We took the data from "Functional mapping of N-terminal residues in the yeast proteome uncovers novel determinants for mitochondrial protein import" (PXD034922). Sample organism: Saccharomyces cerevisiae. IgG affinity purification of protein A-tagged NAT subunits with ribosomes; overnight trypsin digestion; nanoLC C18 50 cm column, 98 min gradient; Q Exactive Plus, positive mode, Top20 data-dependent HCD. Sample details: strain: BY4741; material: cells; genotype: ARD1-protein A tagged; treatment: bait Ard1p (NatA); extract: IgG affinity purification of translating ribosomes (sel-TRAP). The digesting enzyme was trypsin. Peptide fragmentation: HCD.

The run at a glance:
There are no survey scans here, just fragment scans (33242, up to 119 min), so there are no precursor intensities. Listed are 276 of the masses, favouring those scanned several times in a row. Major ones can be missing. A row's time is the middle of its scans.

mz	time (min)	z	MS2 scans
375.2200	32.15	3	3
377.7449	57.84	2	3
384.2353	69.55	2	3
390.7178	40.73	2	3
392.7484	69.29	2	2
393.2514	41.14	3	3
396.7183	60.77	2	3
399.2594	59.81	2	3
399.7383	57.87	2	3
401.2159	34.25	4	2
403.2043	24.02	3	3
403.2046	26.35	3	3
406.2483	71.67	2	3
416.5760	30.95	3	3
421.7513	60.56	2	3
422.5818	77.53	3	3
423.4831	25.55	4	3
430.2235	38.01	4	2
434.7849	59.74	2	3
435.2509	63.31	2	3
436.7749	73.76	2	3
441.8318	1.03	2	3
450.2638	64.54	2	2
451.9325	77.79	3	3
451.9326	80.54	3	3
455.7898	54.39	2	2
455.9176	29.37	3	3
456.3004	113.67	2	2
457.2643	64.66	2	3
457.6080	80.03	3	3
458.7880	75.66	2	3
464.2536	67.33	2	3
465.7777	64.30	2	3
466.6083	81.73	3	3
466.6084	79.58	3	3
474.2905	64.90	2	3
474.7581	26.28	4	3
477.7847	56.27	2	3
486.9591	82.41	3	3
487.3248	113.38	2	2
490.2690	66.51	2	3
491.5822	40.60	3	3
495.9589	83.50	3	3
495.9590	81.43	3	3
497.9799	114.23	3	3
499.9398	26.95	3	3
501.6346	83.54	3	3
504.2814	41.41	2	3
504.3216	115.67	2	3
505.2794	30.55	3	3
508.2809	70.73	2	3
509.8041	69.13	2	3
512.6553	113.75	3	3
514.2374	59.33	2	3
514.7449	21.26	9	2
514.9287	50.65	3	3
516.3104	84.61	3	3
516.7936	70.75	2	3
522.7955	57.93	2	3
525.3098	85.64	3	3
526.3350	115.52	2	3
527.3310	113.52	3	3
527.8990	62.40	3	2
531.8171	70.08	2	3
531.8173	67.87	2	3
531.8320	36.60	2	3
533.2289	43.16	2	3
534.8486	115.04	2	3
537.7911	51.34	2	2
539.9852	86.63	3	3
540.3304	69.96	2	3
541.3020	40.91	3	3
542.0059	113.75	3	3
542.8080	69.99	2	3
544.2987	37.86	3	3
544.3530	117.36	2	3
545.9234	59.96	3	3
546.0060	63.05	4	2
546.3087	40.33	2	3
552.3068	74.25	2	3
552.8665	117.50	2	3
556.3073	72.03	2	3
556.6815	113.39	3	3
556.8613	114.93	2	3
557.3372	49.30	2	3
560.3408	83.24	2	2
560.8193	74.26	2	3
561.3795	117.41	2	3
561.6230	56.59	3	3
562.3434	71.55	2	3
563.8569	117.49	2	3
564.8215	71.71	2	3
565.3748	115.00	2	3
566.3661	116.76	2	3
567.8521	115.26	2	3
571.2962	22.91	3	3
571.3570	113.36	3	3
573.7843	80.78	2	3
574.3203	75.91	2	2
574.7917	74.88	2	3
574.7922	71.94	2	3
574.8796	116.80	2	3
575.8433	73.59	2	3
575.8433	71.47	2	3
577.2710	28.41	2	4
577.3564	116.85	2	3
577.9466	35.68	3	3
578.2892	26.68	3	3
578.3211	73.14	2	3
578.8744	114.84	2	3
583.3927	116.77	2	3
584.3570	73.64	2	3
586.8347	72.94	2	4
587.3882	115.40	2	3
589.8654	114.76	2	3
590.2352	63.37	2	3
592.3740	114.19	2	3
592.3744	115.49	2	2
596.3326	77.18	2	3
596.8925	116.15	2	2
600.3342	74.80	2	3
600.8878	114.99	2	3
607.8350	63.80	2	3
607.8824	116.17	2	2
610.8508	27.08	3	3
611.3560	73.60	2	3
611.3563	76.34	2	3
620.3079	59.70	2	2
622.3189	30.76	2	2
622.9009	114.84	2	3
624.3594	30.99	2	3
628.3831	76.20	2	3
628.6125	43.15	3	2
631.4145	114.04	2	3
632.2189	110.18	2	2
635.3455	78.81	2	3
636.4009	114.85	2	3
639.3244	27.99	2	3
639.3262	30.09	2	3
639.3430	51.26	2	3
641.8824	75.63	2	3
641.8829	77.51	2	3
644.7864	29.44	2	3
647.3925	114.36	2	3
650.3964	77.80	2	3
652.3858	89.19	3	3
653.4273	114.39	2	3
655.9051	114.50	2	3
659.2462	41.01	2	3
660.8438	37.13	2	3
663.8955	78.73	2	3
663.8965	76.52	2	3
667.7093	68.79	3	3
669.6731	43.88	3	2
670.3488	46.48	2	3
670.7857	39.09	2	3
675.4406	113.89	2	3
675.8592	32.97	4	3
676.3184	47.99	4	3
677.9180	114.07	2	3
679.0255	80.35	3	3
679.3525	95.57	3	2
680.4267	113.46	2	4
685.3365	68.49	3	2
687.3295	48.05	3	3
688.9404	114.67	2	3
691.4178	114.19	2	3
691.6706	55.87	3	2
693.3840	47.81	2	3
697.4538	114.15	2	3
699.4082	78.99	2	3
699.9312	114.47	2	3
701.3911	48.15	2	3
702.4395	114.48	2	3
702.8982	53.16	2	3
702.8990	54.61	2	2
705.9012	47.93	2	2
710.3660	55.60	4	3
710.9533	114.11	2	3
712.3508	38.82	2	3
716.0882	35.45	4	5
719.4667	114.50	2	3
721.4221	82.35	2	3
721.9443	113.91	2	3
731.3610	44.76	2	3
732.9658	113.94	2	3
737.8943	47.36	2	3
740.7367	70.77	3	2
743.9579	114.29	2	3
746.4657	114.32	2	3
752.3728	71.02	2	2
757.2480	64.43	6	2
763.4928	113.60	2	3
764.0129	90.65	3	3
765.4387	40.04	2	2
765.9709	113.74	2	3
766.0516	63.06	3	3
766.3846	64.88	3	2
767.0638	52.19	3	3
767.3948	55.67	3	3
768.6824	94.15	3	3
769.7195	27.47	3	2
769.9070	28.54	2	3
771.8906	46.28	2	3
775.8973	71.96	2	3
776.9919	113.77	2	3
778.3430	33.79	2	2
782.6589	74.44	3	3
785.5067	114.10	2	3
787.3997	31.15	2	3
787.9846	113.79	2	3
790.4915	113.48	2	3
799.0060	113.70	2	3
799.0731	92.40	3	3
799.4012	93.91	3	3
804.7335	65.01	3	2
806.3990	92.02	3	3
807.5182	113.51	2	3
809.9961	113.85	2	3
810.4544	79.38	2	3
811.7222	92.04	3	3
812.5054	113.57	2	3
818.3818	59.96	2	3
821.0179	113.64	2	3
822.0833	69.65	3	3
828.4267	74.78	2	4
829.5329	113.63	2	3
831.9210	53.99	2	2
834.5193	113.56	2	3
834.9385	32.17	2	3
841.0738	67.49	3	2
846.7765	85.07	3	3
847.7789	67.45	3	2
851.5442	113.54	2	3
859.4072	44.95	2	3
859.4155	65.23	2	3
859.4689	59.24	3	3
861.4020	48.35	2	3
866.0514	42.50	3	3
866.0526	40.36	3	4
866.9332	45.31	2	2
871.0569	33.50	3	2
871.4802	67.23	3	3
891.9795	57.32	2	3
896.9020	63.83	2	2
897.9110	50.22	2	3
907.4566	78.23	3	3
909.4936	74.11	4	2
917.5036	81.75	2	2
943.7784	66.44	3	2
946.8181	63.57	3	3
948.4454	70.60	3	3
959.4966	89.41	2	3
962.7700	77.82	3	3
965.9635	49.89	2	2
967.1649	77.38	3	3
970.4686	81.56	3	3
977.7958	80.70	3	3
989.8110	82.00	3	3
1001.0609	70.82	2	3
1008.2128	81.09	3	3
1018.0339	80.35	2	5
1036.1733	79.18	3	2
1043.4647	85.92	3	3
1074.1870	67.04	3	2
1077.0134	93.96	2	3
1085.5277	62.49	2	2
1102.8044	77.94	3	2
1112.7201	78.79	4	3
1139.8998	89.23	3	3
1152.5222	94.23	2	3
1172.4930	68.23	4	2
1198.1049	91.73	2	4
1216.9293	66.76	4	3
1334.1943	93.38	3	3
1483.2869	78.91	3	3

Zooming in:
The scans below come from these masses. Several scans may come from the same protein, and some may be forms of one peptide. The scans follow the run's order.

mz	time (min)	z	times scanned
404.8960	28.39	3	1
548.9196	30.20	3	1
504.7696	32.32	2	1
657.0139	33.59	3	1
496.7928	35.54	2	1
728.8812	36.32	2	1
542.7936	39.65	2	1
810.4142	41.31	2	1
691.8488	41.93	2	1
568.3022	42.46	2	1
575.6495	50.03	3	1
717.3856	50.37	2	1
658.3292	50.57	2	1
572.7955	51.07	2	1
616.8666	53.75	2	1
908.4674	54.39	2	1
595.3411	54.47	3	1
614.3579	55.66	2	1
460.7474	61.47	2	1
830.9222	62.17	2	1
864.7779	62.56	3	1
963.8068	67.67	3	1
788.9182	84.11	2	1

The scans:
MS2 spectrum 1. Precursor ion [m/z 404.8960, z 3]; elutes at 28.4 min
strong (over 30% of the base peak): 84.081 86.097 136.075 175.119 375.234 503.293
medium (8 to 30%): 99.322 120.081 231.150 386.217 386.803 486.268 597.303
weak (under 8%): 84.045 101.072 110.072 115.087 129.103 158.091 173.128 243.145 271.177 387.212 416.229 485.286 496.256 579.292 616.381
Peak labels:
- 84.05: immonium Q-NH3
- 84.08: immonium K-NH3
- 86.10: immonium L/I
- 101.07: immonium Q
- 120.08: immonium F
- 136.08: immonium Y
- 158.09: y1-NH3
- 175.12: y1
- 243.15: y4-H2O^2+
- 271.18: y2-NH3
- 375.23: y3
- 416.23: b4-H2O
- 485.29: y4-H2O
- 486.27: y4-NH3
- 503.29: y4
- 579.29: b5-H2O
- 597.30: b5
- 616.38: y5
Possible sequences: {"KGFTYIQSIR": "probable"}
Source protein: Inorganic phosphate transporter PHO86 (PHO86, P46956)

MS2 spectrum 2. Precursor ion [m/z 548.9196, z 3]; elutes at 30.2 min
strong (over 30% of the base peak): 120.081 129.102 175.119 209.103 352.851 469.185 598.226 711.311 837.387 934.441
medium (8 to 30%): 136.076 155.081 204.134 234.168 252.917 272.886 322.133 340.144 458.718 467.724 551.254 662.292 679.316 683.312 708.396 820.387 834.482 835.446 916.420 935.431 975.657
Peak labels:
- 120.08: immonium F
- 155.08: internal-PG
- 175.12: y1
- 209.10: b2
- 322.13: b3-H2O
- 340.14: b3
- 458.72: y8-H2O^2+
- 467.72: y8^2+
- 469.19: b4
- 551.25: y4
- 598.23: b5
- 662.29: y5-NH3
- 679.32: y5
- 711.31: b6
- 837.39: y7
- 916.42: y8-H2O
- 934.44: y8
Possible sequences: {"HAMEELPGTQFNDR": "secure"}
Source protein: Splicing factor MUD2 (MUD2, P36084)

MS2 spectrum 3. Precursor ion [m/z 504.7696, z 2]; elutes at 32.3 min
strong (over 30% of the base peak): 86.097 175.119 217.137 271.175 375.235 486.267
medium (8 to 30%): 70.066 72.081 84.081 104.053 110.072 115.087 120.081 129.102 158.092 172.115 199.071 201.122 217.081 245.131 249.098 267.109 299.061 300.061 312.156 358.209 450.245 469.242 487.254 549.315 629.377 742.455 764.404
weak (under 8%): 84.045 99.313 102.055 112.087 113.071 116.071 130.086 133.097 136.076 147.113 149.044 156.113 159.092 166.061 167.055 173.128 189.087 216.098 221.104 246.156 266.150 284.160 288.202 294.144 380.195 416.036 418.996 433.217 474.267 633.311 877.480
Peak labels:
- 72.08: immonium V
- 84.05: immonium Q-NH3
- 86.10: immonium L/I
- 104.05: immonium M
- 112.09: immonium R-NH3
- 120.08: immonium F
- 158.09: y1-NH3
- 175.12: y1
- 217.14: a2
- 245.13: b2
- 246.16: y2
- 433.22: y4-NH3
- 450.25: y4
- 549.32: y5
- 764.40: y7
- 877.48: y8
Possible sequences: {"MLSQVGFAR": "secure"}
Source protein: eIF-2-alpha kinase GCN2 (GCN2, P15442)

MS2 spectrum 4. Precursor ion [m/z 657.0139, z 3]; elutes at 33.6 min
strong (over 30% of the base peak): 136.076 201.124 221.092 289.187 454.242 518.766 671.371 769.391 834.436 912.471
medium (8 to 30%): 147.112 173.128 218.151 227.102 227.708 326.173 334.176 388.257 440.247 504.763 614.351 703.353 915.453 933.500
Peak labels:
- 136.08: immonium Y
- 147.11: y1
- 201.12: y2-NH3
- 218.15: y2
- 221.09: b2
- 227.10: internal-PE
- 289.19: y3
- 326.17: internal-PEV
- 334.18: b3
- 388.26: y4
- 454.24: b8^2+
- 518.77: b9^2+
- 614.35: y6
- 671.37: y7
- 834.44: y8
- 933.50: y9
Possible sequences: {"YGIVHSLHEVYGPEVAAK": "secure"}
Source protein: DNA-directed RNA polymerase I subunit RPA190 (RPA190, P10964)

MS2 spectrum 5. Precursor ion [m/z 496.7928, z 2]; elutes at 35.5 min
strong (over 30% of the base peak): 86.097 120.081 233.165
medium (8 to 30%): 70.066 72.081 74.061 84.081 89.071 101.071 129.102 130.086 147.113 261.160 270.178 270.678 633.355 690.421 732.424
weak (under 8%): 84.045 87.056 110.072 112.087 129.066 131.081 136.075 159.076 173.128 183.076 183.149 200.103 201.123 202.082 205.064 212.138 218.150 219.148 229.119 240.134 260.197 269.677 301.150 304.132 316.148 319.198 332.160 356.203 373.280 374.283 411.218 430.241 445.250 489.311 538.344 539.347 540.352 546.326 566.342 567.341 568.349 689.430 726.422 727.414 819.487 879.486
Peak labels:
- 72.08: immonium V
- 74.06: immonium T
- 84.08: immonium K-NH3
- 86.10: immonium L/I
- 87.06: immonium N
- 120.08: immonium F
- 129.10: y1-H2O
- 130.09: y1-NH3
- 147.11: y1
- 201.12: y2-NH3
- 202.08: internal-SN
- 218.15: y2
- 233.17: a2
- 261.16: b2
- 301.15: internal-VSN
- 319.20: y3
- 546.33: y5
- 633.36: y6
- 732.42: y7
- 879.49: y8
Possible sequences: {"LFVSNLTAK": "secure"}
Source protein: Essential nuclear protein 1 (ENP1, P38333)

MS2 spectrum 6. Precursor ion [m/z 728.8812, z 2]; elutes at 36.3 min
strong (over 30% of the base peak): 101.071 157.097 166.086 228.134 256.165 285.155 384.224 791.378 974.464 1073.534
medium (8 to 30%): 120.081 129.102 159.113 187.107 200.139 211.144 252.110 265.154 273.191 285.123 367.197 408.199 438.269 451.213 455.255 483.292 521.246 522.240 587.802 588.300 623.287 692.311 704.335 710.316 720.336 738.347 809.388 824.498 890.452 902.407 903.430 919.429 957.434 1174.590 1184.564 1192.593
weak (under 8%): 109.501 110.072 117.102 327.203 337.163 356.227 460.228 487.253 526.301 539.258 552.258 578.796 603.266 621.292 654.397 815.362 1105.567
Peak labels:
- 101.07: immonium Q
- 110.07: immonium H
- 120.08: immonium F
- 129.10: a2
- 157.10: b2
- 159.11: internal-SV-CO
- 166.09: y1
- 187.11: internal-SV
- 200.14: internal-VQ-CO
- 228.13: internal-VQ
- 252.11: internal-HN
- 256.17: b3
- 265.15: y2
- 285.16: internal-GVQ
- 327.20: internal-VQV
- 337.16: internal-AQH
- 356.23: a4
- 367.20: b4-NH3
- 384.22: b4
- 408.20: internal-AAQH
- 483.29: b5
- 587.80: b12-H2O^2+
- 588.30: b12-NH3^2+
- 704.34: y6
- 815.36: y7-NH3
- 903.43: y8
- 957.43: y9-NH3
- 974.46: y9
- 1073.53: y10
- 1105.57: b11
- 1174.59: b12-H2O
- 1184.56: y11-NH3
- 1192.59: b12
Possible sequences: {"VGVQVAAQHNTSVF": "secure"}
Source protein: Nascent polypeptide-associated complex subunit beta-1 (EGD1, Q02642)

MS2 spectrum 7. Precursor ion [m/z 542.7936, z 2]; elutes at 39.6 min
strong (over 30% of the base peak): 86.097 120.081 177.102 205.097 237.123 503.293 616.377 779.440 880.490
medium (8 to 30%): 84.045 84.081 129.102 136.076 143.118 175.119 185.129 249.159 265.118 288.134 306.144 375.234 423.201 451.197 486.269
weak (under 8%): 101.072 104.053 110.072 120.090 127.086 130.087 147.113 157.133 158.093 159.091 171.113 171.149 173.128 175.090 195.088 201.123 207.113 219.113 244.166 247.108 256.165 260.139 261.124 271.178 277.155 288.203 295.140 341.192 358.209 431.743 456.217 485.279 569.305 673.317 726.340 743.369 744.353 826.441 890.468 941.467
Against scan 1, the neutral mass is about 128.09 Da lighter. The peaks in common include scan 1's y1, y3, y4 and y5.
Peak labels:
- 84.05: immonium Q-NH3
- 86.10: immonium L/I
- 101.07: immonium Q
- 120.08: immonium F
- 136.08: immonium Y
- 158.09: y1-NH3
- 173.13: internal-SI-CO
- 175.12: y1
- 177.10: a2
- 201.12: internal-SI
- 205.10: b2
- 237.12: internal-TY-CO
- 247.11: internal-TY-H2O
- 249.16: internal-YI-CO
- 265.12: internal-TY
- 271.18: y2-NH3
- 277.16: internal-YI
- 288.13: b3-H2O
- 288.20: y2
- 306.14: b3
- 358.21: y3-NH3
- 375.23: y3
- 431.74: y7-H2O^2+
- 451.20: b4-H2O
- 485.28: y4-H2O
- 486.27: y4-NH3
- 503.29: y4
- 616.38: y5
- 779.44: y6
- 880.49: y7
Possible sequences: {"GFTYIQSIR": "secure"}
Source protein: Inorganic phosphate transporter PHO86 (PHO86, P46956)

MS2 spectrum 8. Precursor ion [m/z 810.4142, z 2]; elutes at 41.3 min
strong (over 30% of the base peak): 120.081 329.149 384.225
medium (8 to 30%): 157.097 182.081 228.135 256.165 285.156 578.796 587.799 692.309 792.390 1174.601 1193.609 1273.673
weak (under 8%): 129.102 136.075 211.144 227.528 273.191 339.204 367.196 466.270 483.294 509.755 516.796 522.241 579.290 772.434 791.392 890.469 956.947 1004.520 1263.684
Relative to scan 6, the neutral mass is about 163.07 Da heavier. Shared peaks include that scan's b2, b3, b4 and b5. Moved by the same mass: that scan's y1 to 329.15 (y2 here).
Peak labels:
- 120.08: immonium F
- 129.10: a2
- 136.08: immonium Y
- 157.10: b2
- 182.08: y1
- 228.14: internal-VQ
- 256.17: b3
- 285.16: internal-GVQ
- 329.15: y2
- 367.20: b4-NH3
- 384.23: b4
- 466.27: b5-NH3
- 483.29: b5
- 587.80: b12-H2O^2+
- 890.47: b9
- 1004.52: b10
- 1174.60: b12-H2O
- 1273.67: b13-H2O
Possible sequences: {"VGVQVAAQHNTSVFY": "secure"}
Source protein: Nascent polypeptide-associated complex subunit beta-1 (EGD1, Q02642)

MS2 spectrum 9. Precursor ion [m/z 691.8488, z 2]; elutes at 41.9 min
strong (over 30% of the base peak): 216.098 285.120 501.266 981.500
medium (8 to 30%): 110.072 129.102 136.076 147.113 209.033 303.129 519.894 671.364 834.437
Peak labels:
- 129.10: y1-H2O
- 136.08: immonium Y
- 147.11: y1
- 216.10: b2
- 285.12: b3-H2O
- 303.13: b3
- 501.27: y4
- 671.36: y6
- 834.44: y7
- 981.50: y8
Possible sequences: {"NTSVFYGLPQEK": "secure"}
Source protein: Nascent polypeptide-associated complex subunit beta-1 (EGD1, Q02642)

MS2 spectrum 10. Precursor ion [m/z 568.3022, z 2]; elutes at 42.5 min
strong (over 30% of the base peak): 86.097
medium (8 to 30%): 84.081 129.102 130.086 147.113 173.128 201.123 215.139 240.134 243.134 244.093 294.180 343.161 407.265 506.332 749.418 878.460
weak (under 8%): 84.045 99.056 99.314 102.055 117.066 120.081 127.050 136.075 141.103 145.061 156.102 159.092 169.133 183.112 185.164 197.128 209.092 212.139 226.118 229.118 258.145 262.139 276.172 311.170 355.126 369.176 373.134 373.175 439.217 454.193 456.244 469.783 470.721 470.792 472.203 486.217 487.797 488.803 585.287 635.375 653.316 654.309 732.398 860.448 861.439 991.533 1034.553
Peak labels:
- 84.05: immonium E-H2O
- 84.08: immonium K-NH3
- 86.10: immonium L/I
- 102.06: immonium E
- 117.07: a2
- 120.08: immonium F
- 127.05: b2-H2O
- 129.10: y1-H2O
- 130.09: y1-NH3
- 145.06: b2
- 147.11: y1
- 173.13: internal-SL-CO
- 183.11: internal-SL-H2O
- 201.12: internal-SL
- 215.14: internal-LE-CO
- 229.12: internal-EV
- 240.13: b3-H2O
- 243.13: internal-LE
- 244.09: internal-EN
- 258.15: b3
- 276.17: y2-H2O
- 294.18: y2
- 343.16: internal-NEV
- 355.13: internal-ENE-H2O
- 369.18: b4-H2O
- 373.13: internal-ENE
- 407.27: y3
- 456.24: internal-NEVL
- 472.20: internal-ENEV
- 486.22: internal-LENE
- 506.33: y4
- 635.38: y5
- 732.40: y6-NH3
- 749.42: y6
- 860.45: y7-H2O
- 861.44: y7-NH3
- 878.46: y7
Possible sequences: {"GSLENEVLFK": "secure"}
Source protein: DNA-directed RNA polymerase I subunit RPA190 (RPA190, P10964)

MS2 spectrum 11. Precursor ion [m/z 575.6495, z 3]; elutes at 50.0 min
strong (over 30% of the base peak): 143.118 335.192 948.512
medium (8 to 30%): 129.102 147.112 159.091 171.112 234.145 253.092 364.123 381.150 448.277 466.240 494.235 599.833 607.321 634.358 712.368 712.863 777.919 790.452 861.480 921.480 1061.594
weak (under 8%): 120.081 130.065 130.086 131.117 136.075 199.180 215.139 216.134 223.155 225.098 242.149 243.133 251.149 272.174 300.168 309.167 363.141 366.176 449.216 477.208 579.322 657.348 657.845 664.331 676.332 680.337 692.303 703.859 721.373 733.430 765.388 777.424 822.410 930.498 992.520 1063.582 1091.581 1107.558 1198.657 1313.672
Peak labels:
- 129.10: y1-H2O
- 130.09: y1-NH3
- 143.12: a2
- 147.11: y1
- 159.09: immonium W
- 171.11: b2
- 215.14: internal-LT
- 216.13: y2-H2O
- 223.16: internal-HI-CO
- 225.10: internal-DH-CO
- 234.15: y2
- 242.15: internal-IQ
- 251.15: internal-HI
- 253.09: internal-DH
- 272.17: internal-WL-CO
- 300.17: internal-WL
- 309.17: y5-NH3^2+
- 335.19: y3
- 366.18: internal-DHI
- 381.15: internal-QDH
- 448.28: y4
- 466.24: y9-NH3^2+
- 494.24: internal-IQDH
- 599.83: y11^2+
- 634.36: y5
- 657.35: y12^2+
- 657.85: y12^2+ M+1
- 664.33: b6
- 712.37: y13-H2O^2+
- 712.86: y13-NH3^2+
- 721.37: y13^2+
- 733.43: y6
- 777.42: b7
- 777.92: y14^2+
- 790.45: y7
- 861.48: y8
- 930.50: y9-H2O
- 948.51: y9
- 992.52: b10
- 1061.59: y10
- 1063.58: a11
- 1091.58: b11
- 1198.66: y11
- 1313.67: y12
Possible sequences: {"GLIQDHISAGVWLTSK": "secure"}
Source protein: DNA-directed RNA polymerase I subunit RPA190 (RPA190, P10964)

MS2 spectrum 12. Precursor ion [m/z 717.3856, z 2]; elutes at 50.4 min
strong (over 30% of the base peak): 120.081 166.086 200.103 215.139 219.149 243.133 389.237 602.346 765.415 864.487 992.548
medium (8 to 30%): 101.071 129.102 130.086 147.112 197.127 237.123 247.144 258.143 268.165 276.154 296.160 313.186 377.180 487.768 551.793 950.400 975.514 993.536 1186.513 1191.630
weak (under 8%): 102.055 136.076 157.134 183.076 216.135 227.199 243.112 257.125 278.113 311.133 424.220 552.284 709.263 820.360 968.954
Peak labels:
- 101.07: immonium Q
- 102.06: a1
- 129.10: y1-H2O
- 130.09: y1-NH3
- 136.08: immonium Y
- 147.11: y1
- 200.10: internal-AQ
- 215.14: a2
- 243.13: b2
- 257.13: internal-QQ
- 258.14: y2-H2O
- 276.15: y2
- 278.11: internal-YN
- 296.16: b3-H2O
- 313.19: internal-LAQ
- 377.18: internal-VYN
- 389.24: y3
- 424.22: b4-H2O
- 487.77: y8-H2O^2+
- 551.79: y9-H2O^2+
- 552.28: b5-H2O
- 602.35: y5
- 765.42: y6
- 864.49: y7
- 975.51: y8-NH3
- 992.55: y8
- 1191.63: y10
Possible sequences: {"ELAQQVYNVLEK": "secure"}
Source protein: ATP-dependent RNA helicase DBP9 (DBP9, Q06218)

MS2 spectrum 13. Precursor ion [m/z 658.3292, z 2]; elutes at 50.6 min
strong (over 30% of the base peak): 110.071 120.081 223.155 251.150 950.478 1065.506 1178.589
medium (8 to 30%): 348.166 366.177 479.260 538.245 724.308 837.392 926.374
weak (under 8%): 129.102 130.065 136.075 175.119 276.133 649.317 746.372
Peak labels:
- 110.07: immonium H
- 175.12: y1
- 223.16: a2
- 251.15: b2
- 348.17: b3-H2O
- 366.18: b3
- 479.26: b4
- 538.25: y4
- 649.32: precursor-H2O^2+
- 724.31: y6
- 837.39: y7
- 950.48: y8
- 1065.51: y9
- 1178.59: y10
Possible sequences: {"HLDLIADMMTR": "secure"}
Source protein: DNA-directed RNA polymerase I subunit RPA190 (RPA190, P10964)

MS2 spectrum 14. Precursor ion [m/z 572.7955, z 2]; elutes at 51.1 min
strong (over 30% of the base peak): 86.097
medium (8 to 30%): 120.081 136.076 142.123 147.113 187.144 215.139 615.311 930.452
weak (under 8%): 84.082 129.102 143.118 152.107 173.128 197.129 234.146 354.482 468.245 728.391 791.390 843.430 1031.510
Peak labels:
- 84.08: immonium K-NH3
- 86.10: immonium L/I
- 120.08: immonium F
- 129.10: y1-H2O
- 147.11: y1
- 187.14: a2
- 197.13: b2-H2O
- 215.14: b2
- 234.15: y2
- 468.25: y4
- 615.31: y5
- 728.39: y6
- 843.43: y7
- 930.45: y8
- 1031.51: y9
Possible sequences: {"LTSDIFSFSK": "secure"}
Source protein: eIF-2-alpha kinase GCN2 (GCN2, P15442)

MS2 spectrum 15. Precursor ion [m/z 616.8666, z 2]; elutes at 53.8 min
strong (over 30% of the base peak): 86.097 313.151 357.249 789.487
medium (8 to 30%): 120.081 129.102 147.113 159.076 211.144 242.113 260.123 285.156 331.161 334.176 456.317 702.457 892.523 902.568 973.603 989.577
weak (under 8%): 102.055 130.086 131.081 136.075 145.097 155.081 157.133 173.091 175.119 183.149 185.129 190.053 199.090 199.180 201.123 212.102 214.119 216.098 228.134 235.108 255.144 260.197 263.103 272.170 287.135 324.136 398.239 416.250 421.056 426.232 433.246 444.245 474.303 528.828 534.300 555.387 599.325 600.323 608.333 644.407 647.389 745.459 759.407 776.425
Peak labels:
- 86.10: immonium L/I
- 120.08: immonium F
- 129.10: y1-H2O
- 130.09: y1-NH3
- 131.08: a2
- 145.10: internal-TA-CO
- 147.11: y1
- 155.08: internal-TA-H2O
- 157.13: internal-AI-CO
- 159.08: b2
- 173.09: internal-TA
- 183.15: internal-PL-CO
- 185.13: internal-AI
- 201.12: internal-IS
- 211.14: internal-PL
- 235.11: internal-SF
- 242.11: b3-H2O
- 260.12: b3
- 260.20: y2
- 313.15: b4-H2O
- 331.16: b4
- 334.18: internal-SFV
- 357.25: y3
- 416.25: a5
- 426.23: b5-H2O
- 433.25: internal-SFVV
- 444.25: b5
- 456.32: y4
- 528.83: y10-H2O^2+
- 555.39: y5
- 702.46: y6
- 759.41: b8-H2O
- 789.49: y7
- 902.57: y8
- 973.60: y9
Possible sequences: {"TGTAISFVVPLK": "secure"}
Source protein: ATP-dependent RNA helicase DBP9 (DBP9, Q06218)

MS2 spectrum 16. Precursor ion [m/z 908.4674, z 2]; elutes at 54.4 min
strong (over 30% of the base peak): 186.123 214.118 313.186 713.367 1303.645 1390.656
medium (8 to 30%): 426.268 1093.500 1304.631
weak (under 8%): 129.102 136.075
Peak labels:
- 129.10: y1-H2O
- 136.08: immonium Y
- 186.12: a2
- 214.12: b2
- 313.19: b3
- 426.27: b4
- 1093.50: y9
- 1303.65: y11
- 1390.66: y12
Possible sequences: {"NVVISPLSNYNSAFYK": "probable"}
Source protein: eIF-2-alpha kinase GCN2 (GCN2, P15442)

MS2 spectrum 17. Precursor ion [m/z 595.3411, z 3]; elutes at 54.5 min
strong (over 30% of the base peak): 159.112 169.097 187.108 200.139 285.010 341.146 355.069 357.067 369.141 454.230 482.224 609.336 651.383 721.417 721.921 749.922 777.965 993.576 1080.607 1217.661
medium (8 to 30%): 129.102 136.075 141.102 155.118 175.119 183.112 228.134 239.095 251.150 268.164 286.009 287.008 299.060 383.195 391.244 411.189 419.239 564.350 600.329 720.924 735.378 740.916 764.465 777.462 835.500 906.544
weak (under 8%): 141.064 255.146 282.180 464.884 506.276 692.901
Peak labels:
- 136.08: immonium Y
- 159.11: a2
- 169.10: b2-H2O
- 175.12: y1
- 187.11: b2
- 251.15: internal-LH
- 268.16: b3-H2O
- 282.18: internal-PAL
- 419.24: internal-PALH
- 564.35: y4
- 600.33: y11-H2O^2+
- 609.34: y11^2+
- 651.38: y5
- 740.92: y14-H2O^2+
- 749.92: y14^2+
- 764.47: y6
- 835.50: y7
- 906.54: y8
- 993.58: y9
- 1080.61: y10
- 1217.66: y11
Possible sequences: {"VSVPALHSSAALSYLLR": "secure"}
Source protein: Essential nuclear protein 1 (ENP1, P38333)

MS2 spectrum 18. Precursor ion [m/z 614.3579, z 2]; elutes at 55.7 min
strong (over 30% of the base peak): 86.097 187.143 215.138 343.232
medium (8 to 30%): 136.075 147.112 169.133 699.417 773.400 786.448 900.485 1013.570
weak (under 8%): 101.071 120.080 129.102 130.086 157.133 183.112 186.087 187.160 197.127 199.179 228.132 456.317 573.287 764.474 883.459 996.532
Peak labels:
- 86.10: immonium L/I
- 129.10: y1-H2O
- 130.09: y1-NH3
- 147.11: y1
- 187.14: a2
- 197.13: b2-H2O
- 215.14: b2
- 228.13: internal-LN
- 343.23: y3
- 456.32: y4
- 699.42: y6
- 786.45: y7
- 883.46: y8-NH3
- 900.49: y8
- 1013.57: y9
Possible sequences: {"TLLNSGWLPVK": "secure"}
Source protein: eIF-2-alpha kinase GCN2 (GCN2, P15442)

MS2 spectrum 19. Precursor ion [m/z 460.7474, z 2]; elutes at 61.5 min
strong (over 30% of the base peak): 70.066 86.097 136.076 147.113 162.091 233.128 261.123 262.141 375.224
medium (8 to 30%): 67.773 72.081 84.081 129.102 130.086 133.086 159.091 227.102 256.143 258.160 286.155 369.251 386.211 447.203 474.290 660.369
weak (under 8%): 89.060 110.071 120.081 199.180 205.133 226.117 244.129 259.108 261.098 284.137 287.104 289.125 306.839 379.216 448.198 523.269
Peak labels: none made
Possible sequences: unidentified

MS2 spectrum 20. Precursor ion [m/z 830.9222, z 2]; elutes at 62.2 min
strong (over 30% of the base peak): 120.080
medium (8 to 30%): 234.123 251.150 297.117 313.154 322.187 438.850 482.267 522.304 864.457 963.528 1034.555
Peak labels:
- 120.08: immonium F
- 251.15: b2
- 313.15: y2
- 322.19: b3
- 482.27: b9^2+
- 522.30: b5
- 864.46: b8
- 963.53: b9
- 1034.56: b10
Possible sequences: {"LHAVTIDNVAEANFF": "secure"}
Source protein: Nascent polypeptide-associated complex subunit beta-1 (EGD1, Q02642)

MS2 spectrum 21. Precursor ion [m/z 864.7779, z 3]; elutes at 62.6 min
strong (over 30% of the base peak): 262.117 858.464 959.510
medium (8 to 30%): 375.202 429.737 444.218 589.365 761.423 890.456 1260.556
Peak labels:
- 262.12: b2
- 375.20: b3
- 429.74: y8^2+
- 589.37: y5
- 761.42: y7
- 858.46: y8
- 959.51: y9
Possible sequences: {"FNLVSESVNSNSLELTPGDTITVR": "probable"}
Source protein: eIF-2-alpha kinase GCN2 (GCN2, P15442)

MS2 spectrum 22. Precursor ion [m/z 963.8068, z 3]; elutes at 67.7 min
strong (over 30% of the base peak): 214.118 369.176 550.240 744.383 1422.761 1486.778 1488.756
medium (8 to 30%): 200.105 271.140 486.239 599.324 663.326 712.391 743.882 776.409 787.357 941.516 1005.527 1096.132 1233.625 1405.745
Peak labels: none made
Possible sequences: none found

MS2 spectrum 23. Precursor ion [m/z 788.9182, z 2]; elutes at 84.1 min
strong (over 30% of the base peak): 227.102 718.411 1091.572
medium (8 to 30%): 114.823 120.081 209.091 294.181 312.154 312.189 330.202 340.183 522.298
Peak labels:
- 120.08: immonium F
- 227.10: b2-H2O
- 294.18: y2
- 312.15: internal-PVD
- 330.20: a3
- 340.18: b3-H2O
- 522.30: y4
- 718.41: y6
- 1091.57: y9
Possible sequences: {"[+42.0106]-TTIQPFEPVDLFK": "probable"}
Source protein: N-terminal acetyltransferase B complex catalytic subunit NAT3 (NAT3, Q06504)

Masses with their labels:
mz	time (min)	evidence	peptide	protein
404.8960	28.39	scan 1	KGFTYIQSIR	PHO86
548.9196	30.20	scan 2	HAMEELPGTQFNDR	MUD2
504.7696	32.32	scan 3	MLSQVGFAR	GCN2
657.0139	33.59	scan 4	YGIVHSLHEVYGPEVAAK	RPA190
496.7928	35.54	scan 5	LFVSNLTAK	ENP1
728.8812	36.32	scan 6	VGVQVAAQHNTSVF	EGD1
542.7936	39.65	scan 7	GFTYIQSIR	PHO86
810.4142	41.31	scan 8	VGVQVAAQHNTSVFY	EGD1
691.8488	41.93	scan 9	NTSVFYGLPQEK	EGD1
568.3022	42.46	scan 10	GSLENEVLFK	RPA190
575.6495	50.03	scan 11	GLIQDHISAGVWLTSK	RPA190
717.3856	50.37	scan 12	ELAQQVYNVLEK	DBP9
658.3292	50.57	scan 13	HLDLIADMMTR	RPA190
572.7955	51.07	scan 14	LTSDIFSFSK	GCN2
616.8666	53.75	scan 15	TGTAISFVVPLK	DBP9
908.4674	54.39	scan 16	NVVISPLSNYNSAFYK	GCN2
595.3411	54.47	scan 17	VSVPALHSSAALSYLLR	ENP1
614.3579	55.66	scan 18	TLLNSGWLPVK	GCN2
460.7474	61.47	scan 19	no label	-
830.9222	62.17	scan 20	LHAVTIDNVAEANFF	EGD1
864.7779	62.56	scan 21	FNLVSESVNSNSLELTPGDTITVR	GCN2
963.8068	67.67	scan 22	no label	-
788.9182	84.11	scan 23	[+42.0106]-TTIQPFEPVDLFK	NAT3

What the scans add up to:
- Scans 1 and 7: 2 peptides of Inorganic phosphate transporter PHO86 (PHO86, P46956). These scans cover residues 272-281 of its 311 residues.
- Scans 3, 14, 16, 18 and 21: 5 peptides of eIF-2-alpha kinase GCN2 (GCN2, P15442). These scans cover residues 244-253, 538-561, 974-984, 1205-1213 and 1287-1302 of its 1659 residues.
- Scans 4, 10, 11 and 13: 4 peptides of DNA-directed RNA polymerase I subunit RPA190 (RPA190, P10964). These scans cover residues 668-683, 763-772, 791-808 and 1581-1591 of its 1664 residues.
- Scans 5 and 17: 2 peptides of Essential nuclear protein 1 (ENP1, P38333). These scans cover residues 265-273 and 345-361 of its 483 residues.
- Scans 6, 8, 9 and 20: 4 peptides of Nascent polypeptide-associated complex subunit beta-1 (EGD1, Q02642). These scans cover residues 51-65 and 77-97 of its 157 residues.
- Scans 12 and 15: 2 peptides of ATP-dependent RNA helicase DBP9 (DBP9, Q06218). These scans cover residues 105-116 and 420-431 of its 594 residues.